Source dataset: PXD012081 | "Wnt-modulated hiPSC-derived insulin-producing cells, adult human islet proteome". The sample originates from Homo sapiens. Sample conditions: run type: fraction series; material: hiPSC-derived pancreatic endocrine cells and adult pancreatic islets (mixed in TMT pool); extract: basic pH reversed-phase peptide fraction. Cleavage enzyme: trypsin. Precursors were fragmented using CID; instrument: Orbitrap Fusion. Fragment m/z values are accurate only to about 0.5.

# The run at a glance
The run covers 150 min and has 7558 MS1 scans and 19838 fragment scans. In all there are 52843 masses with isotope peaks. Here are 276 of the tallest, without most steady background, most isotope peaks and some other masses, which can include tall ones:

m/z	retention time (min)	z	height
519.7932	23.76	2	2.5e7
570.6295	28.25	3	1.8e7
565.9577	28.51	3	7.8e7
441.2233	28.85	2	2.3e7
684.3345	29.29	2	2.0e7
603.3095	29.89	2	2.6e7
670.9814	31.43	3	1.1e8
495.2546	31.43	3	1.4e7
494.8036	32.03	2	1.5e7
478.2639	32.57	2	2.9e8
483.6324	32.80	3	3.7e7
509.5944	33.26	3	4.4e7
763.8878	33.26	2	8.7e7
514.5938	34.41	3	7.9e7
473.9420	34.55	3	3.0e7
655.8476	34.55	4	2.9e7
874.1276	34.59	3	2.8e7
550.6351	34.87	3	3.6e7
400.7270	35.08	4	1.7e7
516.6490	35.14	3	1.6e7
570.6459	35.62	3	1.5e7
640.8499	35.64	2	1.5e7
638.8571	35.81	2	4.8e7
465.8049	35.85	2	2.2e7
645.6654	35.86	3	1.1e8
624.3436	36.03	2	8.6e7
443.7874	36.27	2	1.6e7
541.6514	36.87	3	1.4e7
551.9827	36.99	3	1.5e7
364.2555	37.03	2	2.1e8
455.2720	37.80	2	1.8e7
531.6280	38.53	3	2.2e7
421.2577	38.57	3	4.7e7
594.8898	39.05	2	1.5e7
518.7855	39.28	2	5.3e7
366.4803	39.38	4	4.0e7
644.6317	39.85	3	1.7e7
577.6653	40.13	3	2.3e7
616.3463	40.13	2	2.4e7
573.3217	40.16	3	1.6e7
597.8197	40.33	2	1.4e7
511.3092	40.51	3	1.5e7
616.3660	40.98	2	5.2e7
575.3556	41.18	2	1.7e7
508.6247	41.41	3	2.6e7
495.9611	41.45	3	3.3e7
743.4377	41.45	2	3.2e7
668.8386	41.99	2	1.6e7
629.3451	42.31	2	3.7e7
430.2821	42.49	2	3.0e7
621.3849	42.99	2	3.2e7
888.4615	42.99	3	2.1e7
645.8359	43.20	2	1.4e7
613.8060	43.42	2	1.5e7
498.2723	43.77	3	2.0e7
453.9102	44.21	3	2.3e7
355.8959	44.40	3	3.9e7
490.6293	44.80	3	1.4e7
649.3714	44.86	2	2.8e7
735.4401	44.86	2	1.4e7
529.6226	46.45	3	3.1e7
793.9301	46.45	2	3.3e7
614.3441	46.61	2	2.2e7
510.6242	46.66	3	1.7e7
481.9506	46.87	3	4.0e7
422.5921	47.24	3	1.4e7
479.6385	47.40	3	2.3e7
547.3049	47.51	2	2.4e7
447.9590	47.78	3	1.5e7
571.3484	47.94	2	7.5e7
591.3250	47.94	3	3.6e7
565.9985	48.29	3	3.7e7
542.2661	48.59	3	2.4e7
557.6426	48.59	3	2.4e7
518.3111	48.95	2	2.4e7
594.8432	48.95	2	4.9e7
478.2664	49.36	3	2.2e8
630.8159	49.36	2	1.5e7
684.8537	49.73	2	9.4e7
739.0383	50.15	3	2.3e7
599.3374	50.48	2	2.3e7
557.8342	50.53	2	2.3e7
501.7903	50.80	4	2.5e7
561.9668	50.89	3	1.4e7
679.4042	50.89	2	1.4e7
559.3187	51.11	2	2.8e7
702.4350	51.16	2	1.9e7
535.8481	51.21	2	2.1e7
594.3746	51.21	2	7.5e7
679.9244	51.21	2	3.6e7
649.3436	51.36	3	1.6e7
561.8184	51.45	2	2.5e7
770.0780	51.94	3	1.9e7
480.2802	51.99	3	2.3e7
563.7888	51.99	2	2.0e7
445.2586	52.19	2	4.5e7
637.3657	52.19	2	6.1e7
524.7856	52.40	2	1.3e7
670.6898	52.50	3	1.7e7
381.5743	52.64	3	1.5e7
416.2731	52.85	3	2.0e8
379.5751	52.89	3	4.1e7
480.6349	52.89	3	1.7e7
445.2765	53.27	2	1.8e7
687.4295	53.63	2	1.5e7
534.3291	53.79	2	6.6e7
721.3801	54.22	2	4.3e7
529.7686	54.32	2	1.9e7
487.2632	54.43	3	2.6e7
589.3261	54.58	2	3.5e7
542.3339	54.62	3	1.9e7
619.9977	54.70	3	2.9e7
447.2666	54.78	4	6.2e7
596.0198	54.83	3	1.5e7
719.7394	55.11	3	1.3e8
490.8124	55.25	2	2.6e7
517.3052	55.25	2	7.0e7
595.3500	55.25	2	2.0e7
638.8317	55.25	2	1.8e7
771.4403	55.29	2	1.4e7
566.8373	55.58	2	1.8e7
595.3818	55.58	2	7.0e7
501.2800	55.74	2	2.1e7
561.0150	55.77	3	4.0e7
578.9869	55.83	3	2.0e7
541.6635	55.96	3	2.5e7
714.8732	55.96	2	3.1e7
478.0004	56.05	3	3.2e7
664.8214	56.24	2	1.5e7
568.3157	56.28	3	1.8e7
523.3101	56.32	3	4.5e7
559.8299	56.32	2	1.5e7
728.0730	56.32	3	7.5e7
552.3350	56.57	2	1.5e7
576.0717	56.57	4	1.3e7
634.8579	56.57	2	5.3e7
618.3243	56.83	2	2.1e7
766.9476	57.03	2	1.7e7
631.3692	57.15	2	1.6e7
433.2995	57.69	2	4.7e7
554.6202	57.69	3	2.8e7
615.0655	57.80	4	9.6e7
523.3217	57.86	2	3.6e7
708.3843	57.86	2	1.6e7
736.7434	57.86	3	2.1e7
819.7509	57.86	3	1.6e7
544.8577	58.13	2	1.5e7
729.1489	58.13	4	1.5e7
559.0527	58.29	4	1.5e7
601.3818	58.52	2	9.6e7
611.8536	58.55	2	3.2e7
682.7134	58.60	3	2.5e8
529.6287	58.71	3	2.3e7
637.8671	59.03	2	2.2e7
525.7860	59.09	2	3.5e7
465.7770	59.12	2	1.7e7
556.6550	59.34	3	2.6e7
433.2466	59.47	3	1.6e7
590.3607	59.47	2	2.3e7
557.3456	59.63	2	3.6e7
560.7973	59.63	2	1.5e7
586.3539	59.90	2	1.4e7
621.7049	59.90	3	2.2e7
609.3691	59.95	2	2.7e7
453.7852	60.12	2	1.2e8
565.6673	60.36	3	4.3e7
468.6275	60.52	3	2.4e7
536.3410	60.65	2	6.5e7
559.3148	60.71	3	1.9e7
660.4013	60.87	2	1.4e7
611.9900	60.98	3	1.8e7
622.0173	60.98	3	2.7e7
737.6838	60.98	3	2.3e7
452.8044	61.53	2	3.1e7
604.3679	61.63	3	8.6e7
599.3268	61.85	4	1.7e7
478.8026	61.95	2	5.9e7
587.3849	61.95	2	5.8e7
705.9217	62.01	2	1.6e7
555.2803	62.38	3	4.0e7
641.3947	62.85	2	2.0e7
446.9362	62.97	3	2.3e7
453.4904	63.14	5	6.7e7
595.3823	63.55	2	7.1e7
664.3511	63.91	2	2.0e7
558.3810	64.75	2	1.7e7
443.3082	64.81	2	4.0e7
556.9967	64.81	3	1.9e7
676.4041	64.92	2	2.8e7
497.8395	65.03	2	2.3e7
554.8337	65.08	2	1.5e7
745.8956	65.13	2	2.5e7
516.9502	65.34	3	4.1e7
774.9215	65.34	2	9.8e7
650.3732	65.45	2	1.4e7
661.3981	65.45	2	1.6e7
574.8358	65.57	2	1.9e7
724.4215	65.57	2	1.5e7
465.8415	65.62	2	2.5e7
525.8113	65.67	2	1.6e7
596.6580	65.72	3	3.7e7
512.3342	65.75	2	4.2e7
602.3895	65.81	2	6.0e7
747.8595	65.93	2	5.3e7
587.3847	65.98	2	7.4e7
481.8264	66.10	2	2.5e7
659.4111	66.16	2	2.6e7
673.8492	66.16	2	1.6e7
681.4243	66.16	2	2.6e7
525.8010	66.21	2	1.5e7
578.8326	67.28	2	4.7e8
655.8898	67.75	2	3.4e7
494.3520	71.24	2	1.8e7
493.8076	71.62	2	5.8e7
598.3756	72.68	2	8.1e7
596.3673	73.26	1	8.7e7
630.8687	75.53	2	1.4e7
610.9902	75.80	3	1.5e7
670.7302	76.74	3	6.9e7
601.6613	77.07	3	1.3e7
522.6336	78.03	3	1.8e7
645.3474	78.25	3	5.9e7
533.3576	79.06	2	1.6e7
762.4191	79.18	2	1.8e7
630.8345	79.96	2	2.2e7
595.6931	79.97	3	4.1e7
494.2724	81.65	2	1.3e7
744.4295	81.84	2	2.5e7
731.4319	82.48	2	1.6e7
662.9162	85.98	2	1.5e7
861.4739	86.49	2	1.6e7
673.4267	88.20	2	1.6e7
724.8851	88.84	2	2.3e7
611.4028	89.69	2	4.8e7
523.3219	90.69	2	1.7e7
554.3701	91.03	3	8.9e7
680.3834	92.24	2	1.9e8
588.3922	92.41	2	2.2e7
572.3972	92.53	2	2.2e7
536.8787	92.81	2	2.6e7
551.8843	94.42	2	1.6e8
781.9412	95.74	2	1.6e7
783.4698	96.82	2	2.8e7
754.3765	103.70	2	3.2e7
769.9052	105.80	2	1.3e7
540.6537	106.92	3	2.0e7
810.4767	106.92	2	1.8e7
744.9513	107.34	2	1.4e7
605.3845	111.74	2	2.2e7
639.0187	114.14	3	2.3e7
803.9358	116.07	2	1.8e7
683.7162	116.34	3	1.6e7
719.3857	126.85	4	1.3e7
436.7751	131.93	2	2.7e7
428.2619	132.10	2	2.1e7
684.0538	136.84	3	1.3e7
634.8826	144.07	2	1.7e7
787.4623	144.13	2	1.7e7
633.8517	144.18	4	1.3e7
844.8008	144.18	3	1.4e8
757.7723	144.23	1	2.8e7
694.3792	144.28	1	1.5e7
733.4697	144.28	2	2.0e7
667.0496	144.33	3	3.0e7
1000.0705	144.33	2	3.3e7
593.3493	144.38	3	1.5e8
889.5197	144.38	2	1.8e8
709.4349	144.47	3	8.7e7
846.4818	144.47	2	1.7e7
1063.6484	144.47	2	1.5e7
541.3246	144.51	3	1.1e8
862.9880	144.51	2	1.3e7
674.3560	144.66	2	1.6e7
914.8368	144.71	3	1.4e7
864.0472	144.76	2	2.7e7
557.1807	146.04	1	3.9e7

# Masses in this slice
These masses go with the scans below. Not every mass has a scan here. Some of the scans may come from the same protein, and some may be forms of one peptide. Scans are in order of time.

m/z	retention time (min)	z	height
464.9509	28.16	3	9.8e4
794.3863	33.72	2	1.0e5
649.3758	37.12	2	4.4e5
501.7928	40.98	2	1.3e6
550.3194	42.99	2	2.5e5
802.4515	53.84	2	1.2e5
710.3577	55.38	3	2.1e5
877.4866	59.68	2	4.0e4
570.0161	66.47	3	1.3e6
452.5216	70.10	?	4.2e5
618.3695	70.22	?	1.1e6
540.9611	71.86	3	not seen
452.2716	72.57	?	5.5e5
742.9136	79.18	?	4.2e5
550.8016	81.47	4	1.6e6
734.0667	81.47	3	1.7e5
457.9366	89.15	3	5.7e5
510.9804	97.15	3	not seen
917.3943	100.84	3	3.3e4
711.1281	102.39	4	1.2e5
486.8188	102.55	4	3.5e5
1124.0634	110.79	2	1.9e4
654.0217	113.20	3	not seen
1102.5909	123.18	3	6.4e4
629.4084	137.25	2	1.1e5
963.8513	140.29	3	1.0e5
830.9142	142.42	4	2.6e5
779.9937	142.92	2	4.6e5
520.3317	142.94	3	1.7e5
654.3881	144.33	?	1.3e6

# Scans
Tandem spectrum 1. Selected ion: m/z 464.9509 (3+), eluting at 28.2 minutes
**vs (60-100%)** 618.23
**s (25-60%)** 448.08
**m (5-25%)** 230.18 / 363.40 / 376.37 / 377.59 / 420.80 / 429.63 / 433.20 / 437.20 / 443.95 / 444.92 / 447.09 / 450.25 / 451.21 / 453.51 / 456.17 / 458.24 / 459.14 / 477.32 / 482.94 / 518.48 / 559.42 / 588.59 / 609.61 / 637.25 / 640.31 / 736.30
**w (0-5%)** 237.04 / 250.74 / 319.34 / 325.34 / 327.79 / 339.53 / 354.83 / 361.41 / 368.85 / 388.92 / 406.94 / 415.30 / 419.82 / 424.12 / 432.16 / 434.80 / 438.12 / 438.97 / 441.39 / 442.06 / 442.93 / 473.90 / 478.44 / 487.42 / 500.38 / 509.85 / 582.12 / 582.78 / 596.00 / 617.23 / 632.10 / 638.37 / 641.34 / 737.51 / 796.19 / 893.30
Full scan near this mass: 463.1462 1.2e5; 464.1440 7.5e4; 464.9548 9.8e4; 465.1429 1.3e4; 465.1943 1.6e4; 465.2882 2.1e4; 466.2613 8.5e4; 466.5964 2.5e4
What each peak is:
mz,ion
376.37,y1
477.32,y2
640.31,y3
447.09,y6++
327.79,b4++
450.25,b6-NH3++ or b6-H2O++
478.44,y2 M+1
641.34,y3 M+1
Sequences that fit:
1. [TMT6plex]-NRPGVYTK[TMT6plex] (confident)

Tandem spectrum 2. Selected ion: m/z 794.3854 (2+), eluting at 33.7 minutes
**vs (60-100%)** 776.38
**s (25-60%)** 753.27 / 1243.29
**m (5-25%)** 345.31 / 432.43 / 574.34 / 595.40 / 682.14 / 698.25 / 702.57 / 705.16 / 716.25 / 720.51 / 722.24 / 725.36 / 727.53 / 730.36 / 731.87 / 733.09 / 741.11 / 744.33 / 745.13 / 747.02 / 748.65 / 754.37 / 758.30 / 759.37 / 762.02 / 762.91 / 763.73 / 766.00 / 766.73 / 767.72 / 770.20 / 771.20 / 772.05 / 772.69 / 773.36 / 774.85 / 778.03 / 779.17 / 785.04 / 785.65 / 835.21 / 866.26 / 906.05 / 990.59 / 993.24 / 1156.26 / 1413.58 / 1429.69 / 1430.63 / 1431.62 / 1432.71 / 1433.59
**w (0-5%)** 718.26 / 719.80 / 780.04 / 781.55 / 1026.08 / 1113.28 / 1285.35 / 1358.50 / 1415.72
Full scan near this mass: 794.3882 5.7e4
What each peak is:
mz,ion
722.24,y6
835.21,y7
993.24,y9
1156.26,y10
1243.29,y11
345.31,b1
595.40,b3
682.14,b4
753.27,b5
866.26,b6
1113.28,b8
1285.35,b10
1413.58,b11
705.16,y6-NH3
725.36,a5
754.37,b5 M+1
Sequences that fit:
1. [TMT6plex]-DSYSAIC[Carbamidomethyl]STAQR (confident)

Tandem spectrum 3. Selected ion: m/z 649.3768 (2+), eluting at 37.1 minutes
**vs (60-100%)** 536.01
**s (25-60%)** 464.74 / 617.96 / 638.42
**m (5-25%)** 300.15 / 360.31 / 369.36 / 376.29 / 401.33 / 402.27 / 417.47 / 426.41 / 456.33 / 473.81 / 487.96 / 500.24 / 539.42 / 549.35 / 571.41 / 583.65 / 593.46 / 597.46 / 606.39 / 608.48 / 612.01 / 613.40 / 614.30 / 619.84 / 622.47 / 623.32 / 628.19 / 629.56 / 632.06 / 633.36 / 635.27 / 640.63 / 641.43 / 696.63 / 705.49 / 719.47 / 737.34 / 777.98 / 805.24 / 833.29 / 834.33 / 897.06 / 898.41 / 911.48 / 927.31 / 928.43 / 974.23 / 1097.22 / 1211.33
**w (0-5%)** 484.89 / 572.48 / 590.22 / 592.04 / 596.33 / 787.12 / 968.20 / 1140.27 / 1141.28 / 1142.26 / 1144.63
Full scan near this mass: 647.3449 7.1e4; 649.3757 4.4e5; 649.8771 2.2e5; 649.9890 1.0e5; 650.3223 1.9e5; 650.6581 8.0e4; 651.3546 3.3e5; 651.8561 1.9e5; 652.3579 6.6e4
What each peak is: nothing assigned
Sequences that fit: no confident match

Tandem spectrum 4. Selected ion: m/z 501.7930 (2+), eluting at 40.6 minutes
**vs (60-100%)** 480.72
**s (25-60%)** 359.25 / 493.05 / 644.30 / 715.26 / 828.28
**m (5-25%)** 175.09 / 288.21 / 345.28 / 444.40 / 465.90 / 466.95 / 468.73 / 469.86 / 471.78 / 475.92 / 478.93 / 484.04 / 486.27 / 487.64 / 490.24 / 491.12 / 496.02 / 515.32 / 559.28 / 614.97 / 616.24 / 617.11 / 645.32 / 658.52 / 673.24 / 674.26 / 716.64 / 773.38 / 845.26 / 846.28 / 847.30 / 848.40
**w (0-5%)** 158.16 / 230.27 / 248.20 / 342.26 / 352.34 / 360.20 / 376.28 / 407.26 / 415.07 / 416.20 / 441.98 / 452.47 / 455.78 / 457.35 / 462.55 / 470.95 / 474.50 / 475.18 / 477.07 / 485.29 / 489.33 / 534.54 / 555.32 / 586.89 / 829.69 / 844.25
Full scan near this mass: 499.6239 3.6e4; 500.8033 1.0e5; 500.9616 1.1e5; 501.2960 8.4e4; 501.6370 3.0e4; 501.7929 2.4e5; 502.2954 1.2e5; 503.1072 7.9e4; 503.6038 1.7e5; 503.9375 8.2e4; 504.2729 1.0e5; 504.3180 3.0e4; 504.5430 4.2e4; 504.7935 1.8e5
What each peak is:
mz,ion
175.09,y1
288.21,y2
359.25,y3
559.28,y5
658.52,y6
345.28,b1
444.40,b2
515.32,b3
644.30,b4
715.26,b5
828.28,b6
158.16,y1-NH3
342.26,y3-NH3
416.20,a2
493.05,precursor-H2O++
360.20,y3 M+1
645.32,b4 M+1
Sequences that fit:
1. [TMT6plex]-DVAEALR (confident)

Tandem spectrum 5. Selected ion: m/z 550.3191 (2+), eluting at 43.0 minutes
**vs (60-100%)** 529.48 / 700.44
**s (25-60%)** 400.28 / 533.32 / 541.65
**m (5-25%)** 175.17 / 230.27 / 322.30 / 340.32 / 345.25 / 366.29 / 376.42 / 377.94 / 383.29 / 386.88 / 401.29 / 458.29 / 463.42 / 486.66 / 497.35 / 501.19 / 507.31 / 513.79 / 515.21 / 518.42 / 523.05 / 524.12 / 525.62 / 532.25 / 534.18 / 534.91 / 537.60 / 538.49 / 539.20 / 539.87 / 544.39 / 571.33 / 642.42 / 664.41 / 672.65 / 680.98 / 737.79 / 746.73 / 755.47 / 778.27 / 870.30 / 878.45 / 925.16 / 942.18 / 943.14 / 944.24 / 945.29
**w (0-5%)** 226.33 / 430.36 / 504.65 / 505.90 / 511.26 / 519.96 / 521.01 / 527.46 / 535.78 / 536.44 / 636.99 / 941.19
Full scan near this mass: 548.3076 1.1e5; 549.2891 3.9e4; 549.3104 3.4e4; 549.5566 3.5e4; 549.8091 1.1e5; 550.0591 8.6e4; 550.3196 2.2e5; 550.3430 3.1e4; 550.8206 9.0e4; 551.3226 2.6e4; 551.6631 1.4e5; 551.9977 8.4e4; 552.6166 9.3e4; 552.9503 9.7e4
What each peak is:
mz,ion
175.17,y1
400.28,y3
529.48,y4
642.42,y5
755.47,y6
345.25,b1
458.29,b2
571.33,b3
700.44,b4
383.29,y3-NH3
511.26,y4-H2O
430.36,a2
541.65,precursor-H2O++
401.29,y3 M+1
Sequences that fit:
1. [TMT6plex]-DILEPQR (confident)

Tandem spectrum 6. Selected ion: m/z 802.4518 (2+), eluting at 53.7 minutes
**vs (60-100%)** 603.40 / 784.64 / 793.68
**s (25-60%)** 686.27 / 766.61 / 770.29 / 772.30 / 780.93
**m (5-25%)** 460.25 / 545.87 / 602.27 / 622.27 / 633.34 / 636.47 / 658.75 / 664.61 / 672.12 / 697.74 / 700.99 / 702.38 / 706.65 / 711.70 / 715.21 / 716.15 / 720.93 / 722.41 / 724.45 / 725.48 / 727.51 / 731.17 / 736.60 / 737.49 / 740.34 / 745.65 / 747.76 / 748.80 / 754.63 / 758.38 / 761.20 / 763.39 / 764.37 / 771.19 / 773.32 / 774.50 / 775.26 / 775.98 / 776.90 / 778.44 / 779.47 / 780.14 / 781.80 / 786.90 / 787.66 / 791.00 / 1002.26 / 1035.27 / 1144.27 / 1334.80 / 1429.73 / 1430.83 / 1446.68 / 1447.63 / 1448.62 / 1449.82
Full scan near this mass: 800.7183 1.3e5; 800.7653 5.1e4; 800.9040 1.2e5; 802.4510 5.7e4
What each peak is:
mz,ion
602.27,y5
731.17,y6
1429.73,b11
727.51,b5-NH3
793.68,precursor-H2O++
1430.83,b11 M+1
Sequences that fit:
1. [TMT6plex]-SSALREEVQSLR (fairly confident)

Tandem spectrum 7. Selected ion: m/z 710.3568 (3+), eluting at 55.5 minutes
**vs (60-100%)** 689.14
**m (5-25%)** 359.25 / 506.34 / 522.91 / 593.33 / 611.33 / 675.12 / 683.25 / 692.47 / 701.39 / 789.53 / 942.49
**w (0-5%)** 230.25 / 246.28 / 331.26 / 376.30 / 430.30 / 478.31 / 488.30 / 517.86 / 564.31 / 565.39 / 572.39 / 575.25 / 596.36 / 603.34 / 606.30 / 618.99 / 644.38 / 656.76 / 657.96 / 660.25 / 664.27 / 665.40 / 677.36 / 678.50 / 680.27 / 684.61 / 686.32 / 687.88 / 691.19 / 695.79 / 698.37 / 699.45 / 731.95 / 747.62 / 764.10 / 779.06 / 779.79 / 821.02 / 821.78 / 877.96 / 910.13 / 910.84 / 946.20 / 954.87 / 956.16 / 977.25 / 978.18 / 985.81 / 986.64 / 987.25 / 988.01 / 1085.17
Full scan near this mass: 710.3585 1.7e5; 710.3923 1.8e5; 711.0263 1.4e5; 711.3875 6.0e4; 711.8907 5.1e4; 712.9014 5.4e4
What each peak is:
mz,ion
246.28,y2
488.30,y4
603.34,y5
572.39,b3
522.91,b5++
764.10,b9++
942.49,b12++
701.39,y6-NH3
Sequences that fit:
1. [TMT6plex]-NLDK[TMT6plex]DM[Oxidation]YGDDLEAR (fairly confident)

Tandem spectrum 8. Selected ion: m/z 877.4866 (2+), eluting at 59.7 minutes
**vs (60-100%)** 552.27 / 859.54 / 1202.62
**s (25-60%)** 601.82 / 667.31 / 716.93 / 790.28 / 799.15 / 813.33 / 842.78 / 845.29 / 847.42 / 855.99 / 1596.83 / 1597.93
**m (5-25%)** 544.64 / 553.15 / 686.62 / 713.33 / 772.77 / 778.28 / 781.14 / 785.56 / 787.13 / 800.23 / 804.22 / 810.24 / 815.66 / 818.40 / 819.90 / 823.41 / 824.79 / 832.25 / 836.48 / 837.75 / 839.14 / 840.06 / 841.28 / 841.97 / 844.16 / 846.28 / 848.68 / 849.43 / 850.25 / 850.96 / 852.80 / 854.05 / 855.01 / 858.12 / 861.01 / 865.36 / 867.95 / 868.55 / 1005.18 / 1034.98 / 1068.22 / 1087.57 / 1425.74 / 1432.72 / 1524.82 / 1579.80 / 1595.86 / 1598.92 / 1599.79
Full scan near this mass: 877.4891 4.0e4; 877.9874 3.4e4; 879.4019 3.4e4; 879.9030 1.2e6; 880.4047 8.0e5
What each peak is:
mz,ion
552.27,y4
667.31,y5
1425.74,y10
713.33,y10++
1087.57,b6
1202.62,b7
601.82,b7++
1432.72,b9
716.93,b9++
1579.80,b10
778.28,y6-H2O
868.55,precursor-H2O++
553.15,y4 M+1
Sequences that fit:
1. [TMT6plex]-VK[TMT6plex]GTNEDMVFR (confident)

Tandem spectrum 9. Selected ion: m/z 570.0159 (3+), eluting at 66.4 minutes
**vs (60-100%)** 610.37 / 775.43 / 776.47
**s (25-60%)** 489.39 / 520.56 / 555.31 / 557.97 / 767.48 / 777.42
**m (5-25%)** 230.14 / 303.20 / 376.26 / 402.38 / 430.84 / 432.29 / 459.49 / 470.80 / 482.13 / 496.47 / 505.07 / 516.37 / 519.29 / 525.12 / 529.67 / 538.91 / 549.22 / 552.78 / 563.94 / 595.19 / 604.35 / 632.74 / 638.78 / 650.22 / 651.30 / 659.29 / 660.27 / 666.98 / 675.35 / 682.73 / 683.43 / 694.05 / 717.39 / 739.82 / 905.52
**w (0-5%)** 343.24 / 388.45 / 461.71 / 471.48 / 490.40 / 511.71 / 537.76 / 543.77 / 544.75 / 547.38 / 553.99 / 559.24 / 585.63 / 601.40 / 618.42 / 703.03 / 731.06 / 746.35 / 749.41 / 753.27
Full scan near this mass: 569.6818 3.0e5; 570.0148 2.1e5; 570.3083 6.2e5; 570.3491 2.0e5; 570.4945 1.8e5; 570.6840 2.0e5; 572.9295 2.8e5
What each peak is:
mz,ion
376.26,y1
489.39,y2
604.35,y3
717.39,y4
905.52,y6
402.38,b3++
430.84,b4++
496.47,b5++
552.78,b6++
610.37,b7++
666.98,b8++
775.43,a3
490.40,y2 M+1
Sequences that fit:
1. [TMT6plex]-SK[TMT6plex]EGMIDIK[TMT6plex] (confident)

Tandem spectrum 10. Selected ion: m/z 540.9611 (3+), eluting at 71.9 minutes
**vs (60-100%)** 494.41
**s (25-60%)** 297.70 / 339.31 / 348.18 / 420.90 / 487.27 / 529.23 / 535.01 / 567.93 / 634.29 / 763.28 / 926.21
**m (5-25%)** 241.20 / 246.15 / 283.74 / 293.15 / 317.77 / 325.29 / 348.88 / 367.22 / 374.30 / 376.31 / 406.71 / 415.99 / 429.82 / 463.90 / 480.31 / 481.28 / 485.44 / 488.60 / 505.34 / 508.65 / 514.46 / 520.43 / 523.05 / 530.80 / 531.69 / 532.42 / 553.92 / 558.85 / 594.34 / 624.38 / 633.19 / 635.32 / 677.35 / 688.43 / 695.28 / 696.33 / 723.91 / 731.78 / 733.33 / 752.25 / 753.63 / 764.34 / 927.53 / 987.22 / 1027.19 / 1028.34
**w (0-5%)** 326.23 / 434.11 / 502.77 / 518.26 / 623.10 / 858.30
What each peak is:
mz,ion
246.15,y2
374.30,y3
487.27,y4
634.29,y5
317.77,y5++
763.28,y6
463.90,y7++
514.46,y8++
367.22,b1
481.28,b2
241.20,b2++
594.34,b3
297.70,b3++
695.28,b4
348.18,b4++
858.30,b5
429.82,b5++
494.41,b6++
567.93,b7++
624.38,b8++
688.43,b9++
723.91,b10++
505.34,y8-H2O++
677.35,b4-H2O
420.90,b5-H2O++
485.44,b6-H2O++
558.85,b7-H2O++
339.31,a1
535.01,precursor-H2O+++
635.32,y5 M+1
696.33,b4 M+1
764.34,y6 M+1
Sequences that fit:
1. [TMT6plex]-HNLTYEFLQAR (confident)

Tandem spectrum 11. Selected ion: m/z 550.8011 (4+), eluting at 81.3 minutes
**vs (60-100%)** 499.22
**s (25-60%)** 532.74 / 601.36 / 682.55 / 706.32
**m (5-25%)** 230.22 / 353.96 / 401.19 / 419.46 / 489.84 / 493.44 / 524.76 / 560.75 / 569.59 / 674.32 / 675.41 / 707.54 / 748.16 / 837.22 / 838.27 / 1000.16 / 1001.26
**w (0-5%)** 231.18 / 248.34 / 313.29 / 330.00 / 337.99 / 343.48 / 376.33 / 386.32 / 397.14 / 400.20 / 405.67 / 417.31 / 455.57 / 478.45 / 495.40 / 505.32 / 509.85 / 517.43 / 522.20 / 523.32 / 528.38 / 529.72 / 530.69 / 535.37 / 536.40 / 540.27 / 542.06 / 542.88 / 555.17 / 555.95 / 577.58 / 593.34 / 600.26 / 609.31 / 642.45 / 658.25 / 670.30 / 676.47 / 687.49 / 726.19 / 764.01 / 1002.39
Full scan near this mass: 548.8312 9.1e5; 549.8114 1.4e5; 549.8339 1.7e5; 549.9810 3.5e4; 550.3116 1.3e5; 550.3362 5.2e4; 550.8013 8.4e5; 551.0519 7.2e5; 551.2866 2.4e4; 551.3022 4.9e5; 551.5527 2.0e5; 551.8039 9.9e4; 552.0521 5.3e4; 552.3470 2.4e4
What each peak is:
mz,ion
522.20,y4
609.31,y5
706.32,y6
532.74,y7++
682.55,y9++
764.01,y10++
674.32,b4
837.22,b5
1000.16,b6
569.59,b7++
748.16,b8++
499.22,b8+++
675.41,b4 M+1
838.27,b5 M+1
1001.26,b6 M+1
Sequences that fit:
1. [TMT6plex]-LGC[Carbamidomethyl]NYYHK[TMT6plex]PSVFTR (confident)

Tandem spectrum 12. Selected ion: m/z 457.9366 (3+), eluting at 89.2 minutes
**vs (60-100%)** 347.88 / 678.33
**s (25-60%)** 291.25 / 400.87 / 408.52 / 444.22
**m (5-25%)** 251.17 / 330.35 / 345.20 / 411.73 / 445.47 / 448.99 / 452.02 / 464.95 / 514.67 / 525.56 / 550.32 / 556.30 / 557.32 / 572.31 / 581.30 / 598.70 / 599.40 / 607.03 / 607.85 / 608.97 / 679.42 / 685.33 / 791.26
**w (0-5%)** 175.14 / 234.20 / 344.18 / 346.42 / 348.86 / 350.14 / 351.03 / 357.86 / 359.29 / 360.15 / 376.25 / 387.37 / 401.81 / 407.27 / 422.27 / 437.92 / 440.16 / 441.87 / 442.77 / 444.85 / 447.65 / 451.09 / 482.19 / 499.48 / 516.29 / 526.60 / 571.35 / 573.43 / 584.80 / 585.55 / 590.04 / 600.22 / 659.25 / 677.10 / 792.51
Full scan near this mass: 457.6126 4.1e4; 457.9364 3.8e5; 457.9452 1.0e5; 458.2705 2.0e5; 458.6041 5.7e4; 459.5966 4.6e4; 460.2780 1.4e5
What each peak is:
mz,ion
175.14,y1
345.20,y3
444.22,y4
581.30,y5
291.25,y5++
347.88,y6++
678.33,b4
791.26,b5
464.95,b6++
514.67,b7++
599.40,b9++
452.02,precursor-H2O+++
679.42,b4 M+1
Sequences that fit:
1. [TMT6plex]-GIYDIHVGLR (fairly confident)

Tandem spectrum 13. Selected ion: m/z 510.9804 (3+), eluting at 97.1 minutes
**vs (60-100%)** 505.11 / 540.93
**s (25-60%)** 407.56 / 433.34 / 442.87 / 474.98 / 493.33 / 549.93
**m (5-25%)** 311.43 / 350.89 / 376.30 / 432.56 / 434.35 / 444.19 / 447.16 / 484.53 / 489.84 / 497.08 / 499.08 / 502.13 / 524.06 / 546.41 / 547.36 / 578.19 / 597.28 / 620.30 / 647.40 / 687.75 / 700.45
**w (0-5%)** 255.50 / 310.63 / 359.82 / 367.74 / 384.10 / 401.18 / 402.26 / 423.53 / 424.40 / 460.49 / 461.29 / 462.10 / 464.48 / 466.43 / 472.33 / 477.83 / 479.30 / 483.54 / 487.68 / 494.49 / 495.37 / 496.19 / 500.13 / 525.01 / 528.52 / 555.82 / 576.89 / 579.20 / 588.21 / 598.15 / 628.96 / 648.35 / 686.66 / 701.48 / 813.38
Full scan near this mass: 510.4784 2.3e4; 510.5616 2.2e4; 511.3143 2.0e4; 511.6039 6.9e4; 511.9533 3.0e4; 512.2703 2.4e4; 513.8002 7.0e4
What each peak is:
mz,ion
376.30,y1
433.34,y2
546.41,y3
647.40,y4
367.74,y5++
442.87,b6++
493.33,b7++
549.93,b8++
578.19,b9++
484.53,b7-H2O++
540.93,b8-H2O++
505.11,precursor-H2O+++
434.35,y2 M+1
547.36,y3 M+1
648.35,y4 M+1
Sequences that fit:
1. [TMT6plex]-TPLQQSTLGK[TMT6plex] (confident)

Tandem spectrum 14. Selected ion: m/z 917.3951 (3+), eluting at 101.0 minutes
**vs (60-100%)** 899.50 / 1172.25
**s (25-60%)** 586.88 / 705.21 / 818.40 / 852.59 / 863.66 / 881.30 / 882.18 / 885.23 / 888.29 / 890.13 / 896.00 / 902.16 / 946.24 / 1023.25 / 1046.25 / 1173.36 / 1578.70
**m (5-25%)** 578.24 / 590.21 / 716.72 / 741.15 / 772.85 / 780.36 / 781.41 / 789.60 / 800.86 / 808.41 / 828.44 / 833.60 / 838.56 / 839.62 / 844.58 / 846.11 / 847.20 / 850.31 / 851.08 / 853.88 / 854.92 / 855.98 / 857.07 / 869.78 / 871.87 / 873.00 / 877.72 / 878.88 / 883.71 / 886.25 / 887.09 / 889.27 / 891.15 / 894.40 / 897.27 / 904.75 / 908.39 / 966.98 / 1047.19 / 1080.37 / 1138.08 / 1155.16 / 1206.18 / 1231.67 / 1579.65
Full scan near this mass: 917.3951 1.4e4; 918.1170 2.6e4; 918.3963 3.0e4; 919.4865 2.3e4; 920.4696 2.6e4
What each peak is:
mz,ion
590.21,y4
705.21,y5
818.40,y6
946.24,y7
1172.25,y9
586.88,y9++
772.85,y12++
852.59,y13++
578.24,b3
741.15,b4
888.29,b5
1046.25,b7
1206.18,b8
1578.70,b11
789.60,b11++
838.56,b12++
966.98,b14++
1023.25,b15++
1231.67,b18++
889.27,b5 M+1
1047.19,b7 M+1
1173.36,y9 M+1
1579.65,b11 M+1
Sequences that fit:
1. [TMT6plex]-NSFYM[Oxidation]GTC[Carbamidomethyl]QDEPEQLDDWNR (confident)

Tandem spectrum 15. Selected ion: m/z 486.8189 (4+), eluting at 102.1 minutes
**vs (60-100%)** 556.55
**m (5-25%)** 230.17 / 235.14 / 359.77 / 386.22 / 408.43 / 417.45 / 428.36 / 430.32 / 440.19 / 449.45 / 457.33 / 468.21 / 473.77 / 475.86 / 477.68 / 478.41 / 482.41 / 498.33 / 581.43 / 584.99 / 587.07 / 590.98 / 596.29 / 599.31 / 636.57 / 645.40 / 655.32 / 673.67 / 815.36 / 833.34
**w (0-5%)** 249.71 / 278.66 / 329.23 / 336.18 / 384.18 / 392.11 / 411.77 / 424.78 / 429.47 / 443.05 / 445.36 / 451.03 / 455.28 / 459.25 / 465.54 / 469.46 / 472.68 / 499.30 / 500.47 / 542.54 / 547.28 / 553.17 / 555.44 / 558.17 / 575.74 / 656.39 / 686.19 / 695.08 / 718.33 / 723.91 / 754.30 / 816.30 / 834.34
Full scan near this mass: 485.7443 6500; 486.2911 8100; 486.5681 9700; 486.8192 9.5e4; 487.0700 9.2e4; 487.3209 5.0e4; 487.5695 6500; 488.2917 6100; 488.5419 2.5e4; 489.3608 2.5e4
What each peak is:
mz,ion
498.33,y4
599.31,y5
417.45,y7++
645.40,y9++
695.08,y10++
329.23,b1
428.36,b2
655.32,b4
556.55,b6++
449.45,b8+++
590.98,b12+++
408.43,y7-H2O++
587.07,y8-H2O++
482.41,precursor-H2O++++
429.47,b2 M+1
499.30,y4 M+1
656.39,b4 M+1
Sequences that fit:
1. [TMT6plex]-VVQVVK[TMT6plex]PHTPLIR (confident)

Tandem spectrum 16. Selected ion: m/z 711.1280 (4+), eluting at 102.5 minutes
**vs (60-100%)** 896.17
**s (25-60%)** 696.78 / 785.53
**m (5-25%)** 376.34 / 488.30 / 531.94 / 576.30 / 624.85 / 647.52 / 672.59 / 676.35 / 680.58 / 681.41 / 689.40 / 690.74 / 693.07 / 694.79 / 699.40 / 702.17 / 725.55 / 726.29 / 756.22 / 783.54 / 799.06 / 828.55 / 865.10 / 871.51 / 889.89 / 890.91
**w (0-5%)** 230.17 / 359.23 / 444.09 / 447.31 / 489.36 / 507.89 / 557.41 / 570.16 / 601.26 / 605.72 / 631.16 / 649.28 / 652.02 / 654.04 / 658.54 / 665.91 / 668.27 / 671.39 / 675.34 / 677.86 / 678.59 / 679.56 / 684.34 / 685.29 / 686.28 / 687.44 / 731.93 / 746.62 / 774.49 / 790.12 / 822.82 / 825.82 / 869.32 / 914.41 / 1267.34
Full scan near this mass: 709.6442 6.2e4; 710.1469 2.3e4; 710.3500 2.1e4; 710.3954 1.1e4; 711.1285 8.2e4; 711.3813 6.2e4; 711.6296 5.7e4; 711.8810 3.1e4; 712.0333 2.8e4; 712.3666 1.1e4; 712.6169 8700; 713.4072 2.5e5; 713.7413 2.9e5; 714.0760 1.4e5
What each peak is:
mz,ion
376.34,y1
447.31,y2
576.30,y3
531.94,y5++
690.74,y8++
726.29,y9++
783.54,y10++
865.10,y11++
914.41,y12++
785.53,y16+++
828.55,y17+++
488.30,b2
601.26,b3
507.89,b6++
557.41,b7++
696.78,b9++
731.93,b10++
825.82,b12++
799.06,b16+++
489.36,b2 M+1
Sequences that fit:
1. [TMT6plex]-EELREQVYDAMGEK[TMT6plex]EEAK[TMT6plex] (confident)

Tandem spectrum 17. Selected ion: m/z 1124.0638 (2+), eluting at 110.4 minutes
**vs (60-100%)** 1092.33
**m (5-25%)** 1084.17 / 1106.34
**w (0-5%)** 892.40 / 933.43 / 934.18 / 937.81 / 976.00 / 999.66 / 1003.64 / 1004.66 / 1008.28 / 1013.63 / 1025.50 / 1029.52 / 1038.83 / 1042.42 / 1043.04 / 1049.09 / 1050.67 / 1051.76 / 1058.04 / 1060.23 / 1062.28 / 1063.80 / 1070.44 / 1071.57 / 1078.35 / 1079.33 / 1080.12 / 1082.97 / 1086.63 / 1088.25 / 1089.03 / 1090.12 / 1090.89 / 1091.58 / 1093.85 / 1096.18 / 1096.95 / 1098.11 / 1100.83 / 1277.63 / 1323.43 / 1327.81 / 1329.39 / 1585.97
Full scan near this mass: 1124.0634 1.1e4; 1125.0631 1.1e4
What each peak is: nothing assigned
Sequences that fit:
1. [TMT6plex]-LQQGYNAM[Oxidation]GFSQGGQFLR (tentative)

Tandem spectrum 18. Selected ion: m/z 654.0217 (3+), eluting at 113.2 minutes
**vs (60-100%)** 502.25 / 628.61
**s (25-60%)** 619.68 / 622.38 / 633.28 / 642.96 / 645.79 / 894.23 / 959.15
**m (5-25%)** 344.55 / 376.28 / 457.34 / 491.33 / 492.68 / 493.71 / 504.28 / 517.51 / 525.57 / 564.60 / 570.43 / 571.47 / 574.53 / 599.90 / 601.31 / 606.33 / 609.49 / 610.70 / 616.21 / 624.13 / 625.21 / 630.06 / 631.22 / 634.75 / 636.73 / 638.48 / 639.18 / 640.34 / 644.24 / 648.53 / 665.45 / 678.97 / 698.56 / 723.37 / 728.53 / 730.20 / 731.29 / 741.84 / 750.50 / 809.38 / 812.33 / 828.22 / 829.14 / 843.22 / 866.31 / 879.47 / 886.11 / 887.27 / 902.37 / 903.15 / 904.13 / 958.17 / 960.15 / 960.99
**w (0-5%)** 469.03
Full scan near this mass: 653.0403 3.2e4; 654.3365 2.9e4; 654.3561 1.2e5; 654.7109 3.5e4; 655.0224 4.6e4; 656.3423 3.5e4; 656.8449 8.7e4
What each peak is:
mz,ion
616.21,y10++
809.38,y13++
457.34,b2
570.43,b3
730.20,b4
628.61,b9-H2O++
502.25,y8++ or y12+++
Sequences that fit:
1. [TMT6plex]-NLLC[Carbamidomethyl]LDVSENRLER (confident)

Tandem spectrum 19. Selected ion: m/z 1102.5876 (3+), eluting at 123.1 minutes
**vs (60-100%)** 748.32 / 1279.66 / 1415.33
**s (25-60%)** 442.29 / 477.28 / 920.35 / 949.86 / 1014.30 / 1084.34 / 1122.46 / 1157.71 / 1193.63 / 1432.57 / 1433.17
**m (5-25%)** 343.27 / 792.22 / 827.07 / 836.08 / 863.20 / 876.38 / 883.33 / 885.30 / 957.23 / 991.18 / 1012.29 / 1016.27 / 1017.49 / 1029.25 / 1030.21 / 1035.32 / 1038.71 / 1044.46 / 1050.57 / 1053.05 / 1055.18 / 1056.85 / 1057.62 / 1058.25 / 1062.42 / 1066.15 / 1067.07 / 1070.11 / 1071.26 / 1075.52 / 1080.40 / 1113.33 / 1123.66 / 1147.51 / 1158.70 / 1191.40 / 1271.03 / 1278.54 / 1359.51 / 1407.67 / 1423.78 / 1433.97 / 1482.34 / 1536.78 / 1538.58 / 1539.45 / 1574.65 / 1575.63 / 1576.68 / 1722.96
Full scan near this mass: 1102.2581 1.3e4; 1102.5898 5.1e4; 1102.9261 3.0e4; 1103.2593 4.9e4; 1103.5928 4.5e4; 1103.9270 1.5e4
What each peak is:
mz,ion
477.28,y2
748.32,y5
863.20,y6
920.35,y7
1062.42,y9
1191.40,y10
1278.54,y11
1407.67,y12
1536.78,y13
1147.51,y18++
1433.17,y23++
1482.34,y24++
343.27,b1
442.29,b2
883.33,b6
836.08,b11++
885.30,b12++
949.86,b13++
1014.30,b14++
1058.25,b15++
1122.46,b16++
1193.63,b18++
1279.66,b20++
1415.33,b23++
1044.46,y9-H2O
1423.78,y23-H2O++
1271.03,b20-NH3++ or b20-H2O++
Sequences that fit:
1. [TMT6plex]-LVPSQEETK[TMT6plex]LSVEESEAAGDGVDTK[TMT6plex] (confident)

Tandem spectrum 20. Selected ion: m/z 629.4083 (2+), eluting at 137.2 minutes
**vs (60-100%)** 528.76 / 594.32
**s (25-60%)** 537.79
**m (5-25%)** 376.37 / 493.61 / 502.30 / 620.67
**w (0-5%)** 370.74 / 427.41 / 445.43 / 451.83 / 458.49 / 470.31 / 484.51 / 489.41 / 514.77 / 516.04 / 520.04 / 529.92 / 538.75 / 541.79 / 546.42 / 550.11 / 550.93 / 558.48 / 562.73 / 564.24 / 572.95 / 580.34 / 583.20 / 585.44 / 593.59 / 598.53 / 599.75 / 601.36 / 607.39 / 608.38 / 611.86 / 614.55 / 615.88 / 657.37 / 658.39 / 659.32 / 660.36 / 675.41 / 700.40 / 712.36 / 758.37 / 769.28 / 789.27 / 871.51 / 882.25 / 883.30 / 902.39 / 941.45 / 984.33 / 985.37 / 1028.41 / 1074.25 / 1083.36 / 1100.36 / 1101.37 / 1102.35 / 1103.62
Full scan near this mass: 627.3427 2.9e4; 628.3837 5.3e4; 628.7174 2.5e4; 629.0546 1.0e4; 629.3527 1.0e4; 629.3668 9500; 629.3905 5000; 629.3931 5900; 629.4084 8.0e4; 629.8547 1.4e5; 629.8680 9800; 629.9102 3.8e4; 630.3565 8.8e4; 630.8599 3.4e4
What each peak is:
mz,ion
558.48,b3
657.37,b4
871.51,b6
Sequences that fit:
1. [TMT6plex]-SQLVTLLVR (fairly confident)

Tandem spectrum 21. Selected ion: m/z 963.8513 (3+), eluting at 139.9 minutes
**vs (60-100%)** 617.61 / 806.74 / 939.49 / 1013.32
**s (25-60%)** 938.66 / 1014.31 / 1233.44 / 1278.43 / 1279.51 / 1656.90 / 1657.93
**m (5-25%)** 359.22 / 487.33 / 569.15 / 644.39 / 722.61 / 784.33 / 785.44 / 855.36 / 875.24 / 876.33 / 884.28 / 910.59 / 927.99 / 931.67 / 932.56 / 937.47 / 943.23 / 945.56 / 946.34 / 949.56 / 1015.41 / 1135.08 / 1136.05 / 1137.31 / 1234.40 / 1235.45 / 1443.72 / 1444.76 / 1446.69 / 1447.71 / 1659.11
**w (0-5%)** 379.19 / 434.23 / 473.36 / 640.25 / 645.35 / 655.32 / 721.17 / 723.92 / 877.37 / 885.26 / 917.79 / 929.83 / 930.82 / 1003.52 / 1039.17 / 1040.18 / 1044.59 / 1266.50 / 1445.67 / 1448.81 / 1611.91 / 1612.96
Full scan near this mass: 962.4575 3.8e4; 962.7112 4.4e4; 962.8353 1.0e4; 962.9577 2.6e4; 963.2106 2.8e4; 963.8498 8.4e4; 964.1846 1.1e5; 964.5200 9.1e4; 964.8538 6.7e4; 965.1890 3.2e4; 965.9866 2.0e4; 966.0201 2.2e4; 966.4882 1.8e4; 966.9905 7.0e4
What each peak is:
mz,ion
487.33,y4
784.33,y7
855.36,y8
569.15,y11++
1233.44,y12
617.61,y12++
1443.72,y14
722.61,y14++
1611.91,y16
806.74,y16++
939.49,y19++
1003.52,y20++
721.17,b5
884.28,b6
1013.32,b7
1278.43,b10
1446.69,b12
1656.90,b14
1044.59,b19-H2O++
359.22,y3 or b1
785.44,y7 M+1
885.26,b6 M+1
1014.31,b7 M+1
1234.40,y12 M+1
1279.51,b10 M+1
1444.76,y14 M+1
1447.71,b12 M+1
1612.96,y16 M+1
1657.93,b14 M+1
Sequences that fit:
1. [TMT6plex]-EPPPAYEPPAPAPLPPPSAPSLQPSR (fairly confident)

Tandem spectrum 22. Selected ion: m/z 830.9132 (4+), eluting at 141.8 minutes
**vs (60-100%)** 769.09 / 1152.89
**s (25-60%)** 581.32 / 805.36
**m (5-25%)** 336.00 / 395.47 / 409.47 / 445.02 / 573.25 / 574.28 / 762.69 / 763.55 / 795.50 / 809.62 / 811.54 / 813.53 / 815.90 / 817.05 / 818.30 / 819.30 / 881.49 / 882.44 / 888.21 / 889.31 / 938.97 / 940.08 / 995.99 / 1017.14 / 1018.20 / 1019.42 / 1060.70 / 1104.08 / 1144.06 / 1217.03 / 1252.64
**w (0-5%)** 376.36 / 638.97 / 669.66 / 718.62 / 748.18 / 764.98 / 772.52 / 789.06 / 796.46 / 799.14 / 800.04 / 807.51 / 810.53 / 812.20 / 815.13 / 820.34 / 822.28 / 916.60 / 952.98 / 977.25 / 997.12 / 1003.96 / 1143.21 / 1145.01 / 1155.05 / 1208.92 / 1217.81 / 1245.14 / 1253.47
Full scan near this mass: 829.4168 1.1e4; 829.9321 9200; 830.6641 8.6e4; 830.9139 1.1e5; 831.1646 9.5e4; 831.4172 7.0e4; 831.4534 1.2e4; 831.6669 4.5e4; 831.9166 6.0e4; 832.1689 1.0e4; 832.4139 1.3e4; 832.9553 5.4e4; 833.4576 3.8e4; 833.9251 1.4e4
What each peak is:
mz,ion
581.32,y10++
995.99,y17++
1104.08,y19++
1152.89,y20++
769.09,y20+++
1217.03,y21++
1252.64,y22++
573.25,b4
817.05,b6
888.21,b7
1017.14,b8
799.14,b6-H2O
574.28,b4 M+1
889.31,b7 M+1
Sequences that fit:
1. [TMT6plex]-DGGNPFAEPSELDNPFQDPAVIQ[Deamidated]HRPSR (tentative)
2. [TMT6plex]-DGGNPFAEPSELDNPFQDPAVIQHRPSR via the M+1 peak (doubtful)
3. [TMT6plex]-DGGNPFAEPSELDN[Deamidated]PFQDPAVIQHRPSR (doubtful)

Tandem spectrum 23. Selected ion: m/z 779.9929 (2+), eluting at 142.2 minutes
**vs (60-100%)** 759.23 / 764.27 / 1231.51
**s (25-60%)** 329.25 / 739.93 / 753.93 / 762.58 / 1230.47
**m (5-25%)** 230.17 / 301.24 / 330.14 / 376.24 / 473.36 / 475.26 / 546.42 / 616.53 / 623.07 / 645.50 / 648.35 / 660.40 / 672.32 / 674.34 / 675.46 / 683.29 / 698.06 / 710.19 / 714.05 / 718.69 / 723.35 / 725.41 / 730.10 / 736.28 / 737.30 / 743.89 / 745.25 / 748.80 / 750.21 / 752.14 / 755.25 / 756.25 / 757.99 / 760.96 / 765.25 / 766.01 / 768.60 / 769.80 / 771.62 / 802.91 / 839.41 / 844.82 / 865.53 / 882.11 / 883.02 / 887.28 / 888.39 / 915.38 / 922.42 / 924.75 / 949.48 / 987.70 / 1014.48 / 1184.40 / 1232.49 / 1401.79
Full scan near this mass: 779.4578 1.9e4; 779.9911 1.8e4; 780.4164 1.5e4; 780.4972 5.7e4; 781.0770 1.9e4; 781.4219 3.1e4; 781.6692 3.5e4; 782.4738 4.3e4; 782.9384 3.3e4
What each peak is:
mz,ion
376.24,y1
475.26,y2
546.42,y3
674.34,y4
887.28,y6
1230.47,y9
329.25,b1
672.32,b4
301.24,a1
Sequences that fit:
1. [TMT6plex]-VPFVNVQAVK[TMT6plex] (fairly confident)

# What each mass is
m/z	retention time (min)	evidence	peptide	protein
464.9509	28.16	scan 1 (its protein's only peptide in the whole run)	[TMT6plex]-NRPGVYTK[TMT6plex]	PRSS2 (or a close relative) (rests on one peptide)
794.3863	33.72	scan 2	[TMT6plex]-DSYSAIC[Carbamidomethyl]STAQR	SYNE1
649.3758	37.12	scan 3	unknown	-
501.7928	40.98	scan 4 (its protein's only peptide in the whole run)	[TMT6plex]-DVAEALR	AARS2 (or a close relative) (rests on one peptide)
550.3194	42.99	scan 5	[TMT6plex]-DILEPQR	NBEA
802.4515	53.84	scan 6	[TMT6plex]-SSALREEVQSLR	NUMA1
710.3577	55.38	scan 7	[TMT6plex]-NLDK[TMT6plex]DM[Oxidation]YGDDLEAR	SNW1
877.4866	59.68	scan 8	[TMT6plex]-VK[TMT6plex]GTNEDMVFR	EDIL3
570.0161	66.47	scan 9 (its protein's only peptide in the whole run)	[TMT6plex]-SK[TMT6plex]EGMIDIK[TMT6plex]	RAB6B (rests on one peptide)
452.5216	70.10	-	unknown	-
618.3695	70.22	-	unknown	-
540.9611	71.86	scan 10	[TMT6plex]-HNLTYEFLQAR	CLCN6
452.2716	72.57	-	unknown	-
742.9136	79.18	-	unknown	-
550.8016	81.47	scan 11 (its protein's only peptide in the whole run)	[TMT6plex]-LGC[Carbamidomethyl]NYYHK[TMT6plex]PSVFTR	CELA2A (rests on one peptide)
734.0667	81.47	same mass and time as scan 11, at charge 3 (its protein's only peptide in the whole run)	[TMT6plex]-LGC[Carbamidomethyl]NYYHK[TMT6plex]PSVFTR	CELA2A (rests on one peptide)
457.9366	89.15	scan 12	[TMT6plex]-GIYDIHVGLR	CLCN6
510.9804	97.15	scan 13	[TMT6plex]-TPLQQSTLGK[TMT6plex]	BPTF
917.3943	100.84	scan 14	[TMT6plex]-NSFYM[Oxidation]GTC[Carbamidomethyl]QDEPEQLDDWNR	NUMA1
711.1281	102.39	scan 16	[TMT6plex]-EELREQVYDAMGEK[TMT6plex]EEAK[TMT6plex]	NASP
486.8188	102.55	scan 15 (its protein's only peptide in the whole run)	[TMT6plex]-VVQVVK[TMT6plex]PHTPLIR	KGD4 (rests on one peptide)
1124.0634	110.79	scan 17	[TMT6plex]-LQQGYNAM[Oxidation]GFSQGGQFLR (uncertain)	PPT1, if the peptide is right
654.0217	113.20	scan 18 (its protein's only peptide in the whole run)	[TMT6plex]-NLLC[Carbamidomethyl]LDVSENRLER	LRRC1 (rests on one peptide)
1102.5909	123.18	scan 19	[TMT6plex]-LVPSQEETK[TMT6plex]LSVEESEAAGDGVDTK[TMT6plex]	NASP
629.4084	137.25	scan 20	[TMT6plex]-SQLVTLLVR	CLCN6
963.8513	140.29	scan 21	[TMT6plex]-EPPPAYEPPAPAPLPPPSAPSLQPSR	SCAMP3
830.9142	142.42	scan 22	[TMT6plex]-DGGNPFAEPSELDNPFQDPAVIQ[Deamidated]HRPSR (uncertain)	SCAMP3, if the peptide is right
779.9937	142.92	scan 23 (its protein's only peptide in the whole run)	[TMT6plex]-VPFVNVQAVK[TMT6plex]	CPA2 (rests on one peptide)
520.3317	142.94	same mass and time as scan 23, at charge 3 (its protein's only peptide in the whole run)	[TMT6plex]-VPFVNVQAVK[TMT6plex]	CPA2 (rests on one peptide)
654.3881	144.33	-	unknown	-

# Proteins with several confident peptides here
- Scans 6 and 14: 2 peptides of Nuclear mitotic apparatus protein 1 (NUMA1, Q14980). These scans cover residues 1287-1298 and 1900-1919 of its 2115 residues.
- Scans 10, 12 and 20: 3 peptides of H(+)/Cl(-) exchange transporter 6 (CLCN6, P51797). These scans cover residues 574-583, 748-756 and 851-861 of its 869 residues.
- Scans 16 and 19: 2 peptides of Nuclear autoantigenic sperm protein (NASP, P49321). These scans cover residues 141-158 and 418-442 of its 788 residues.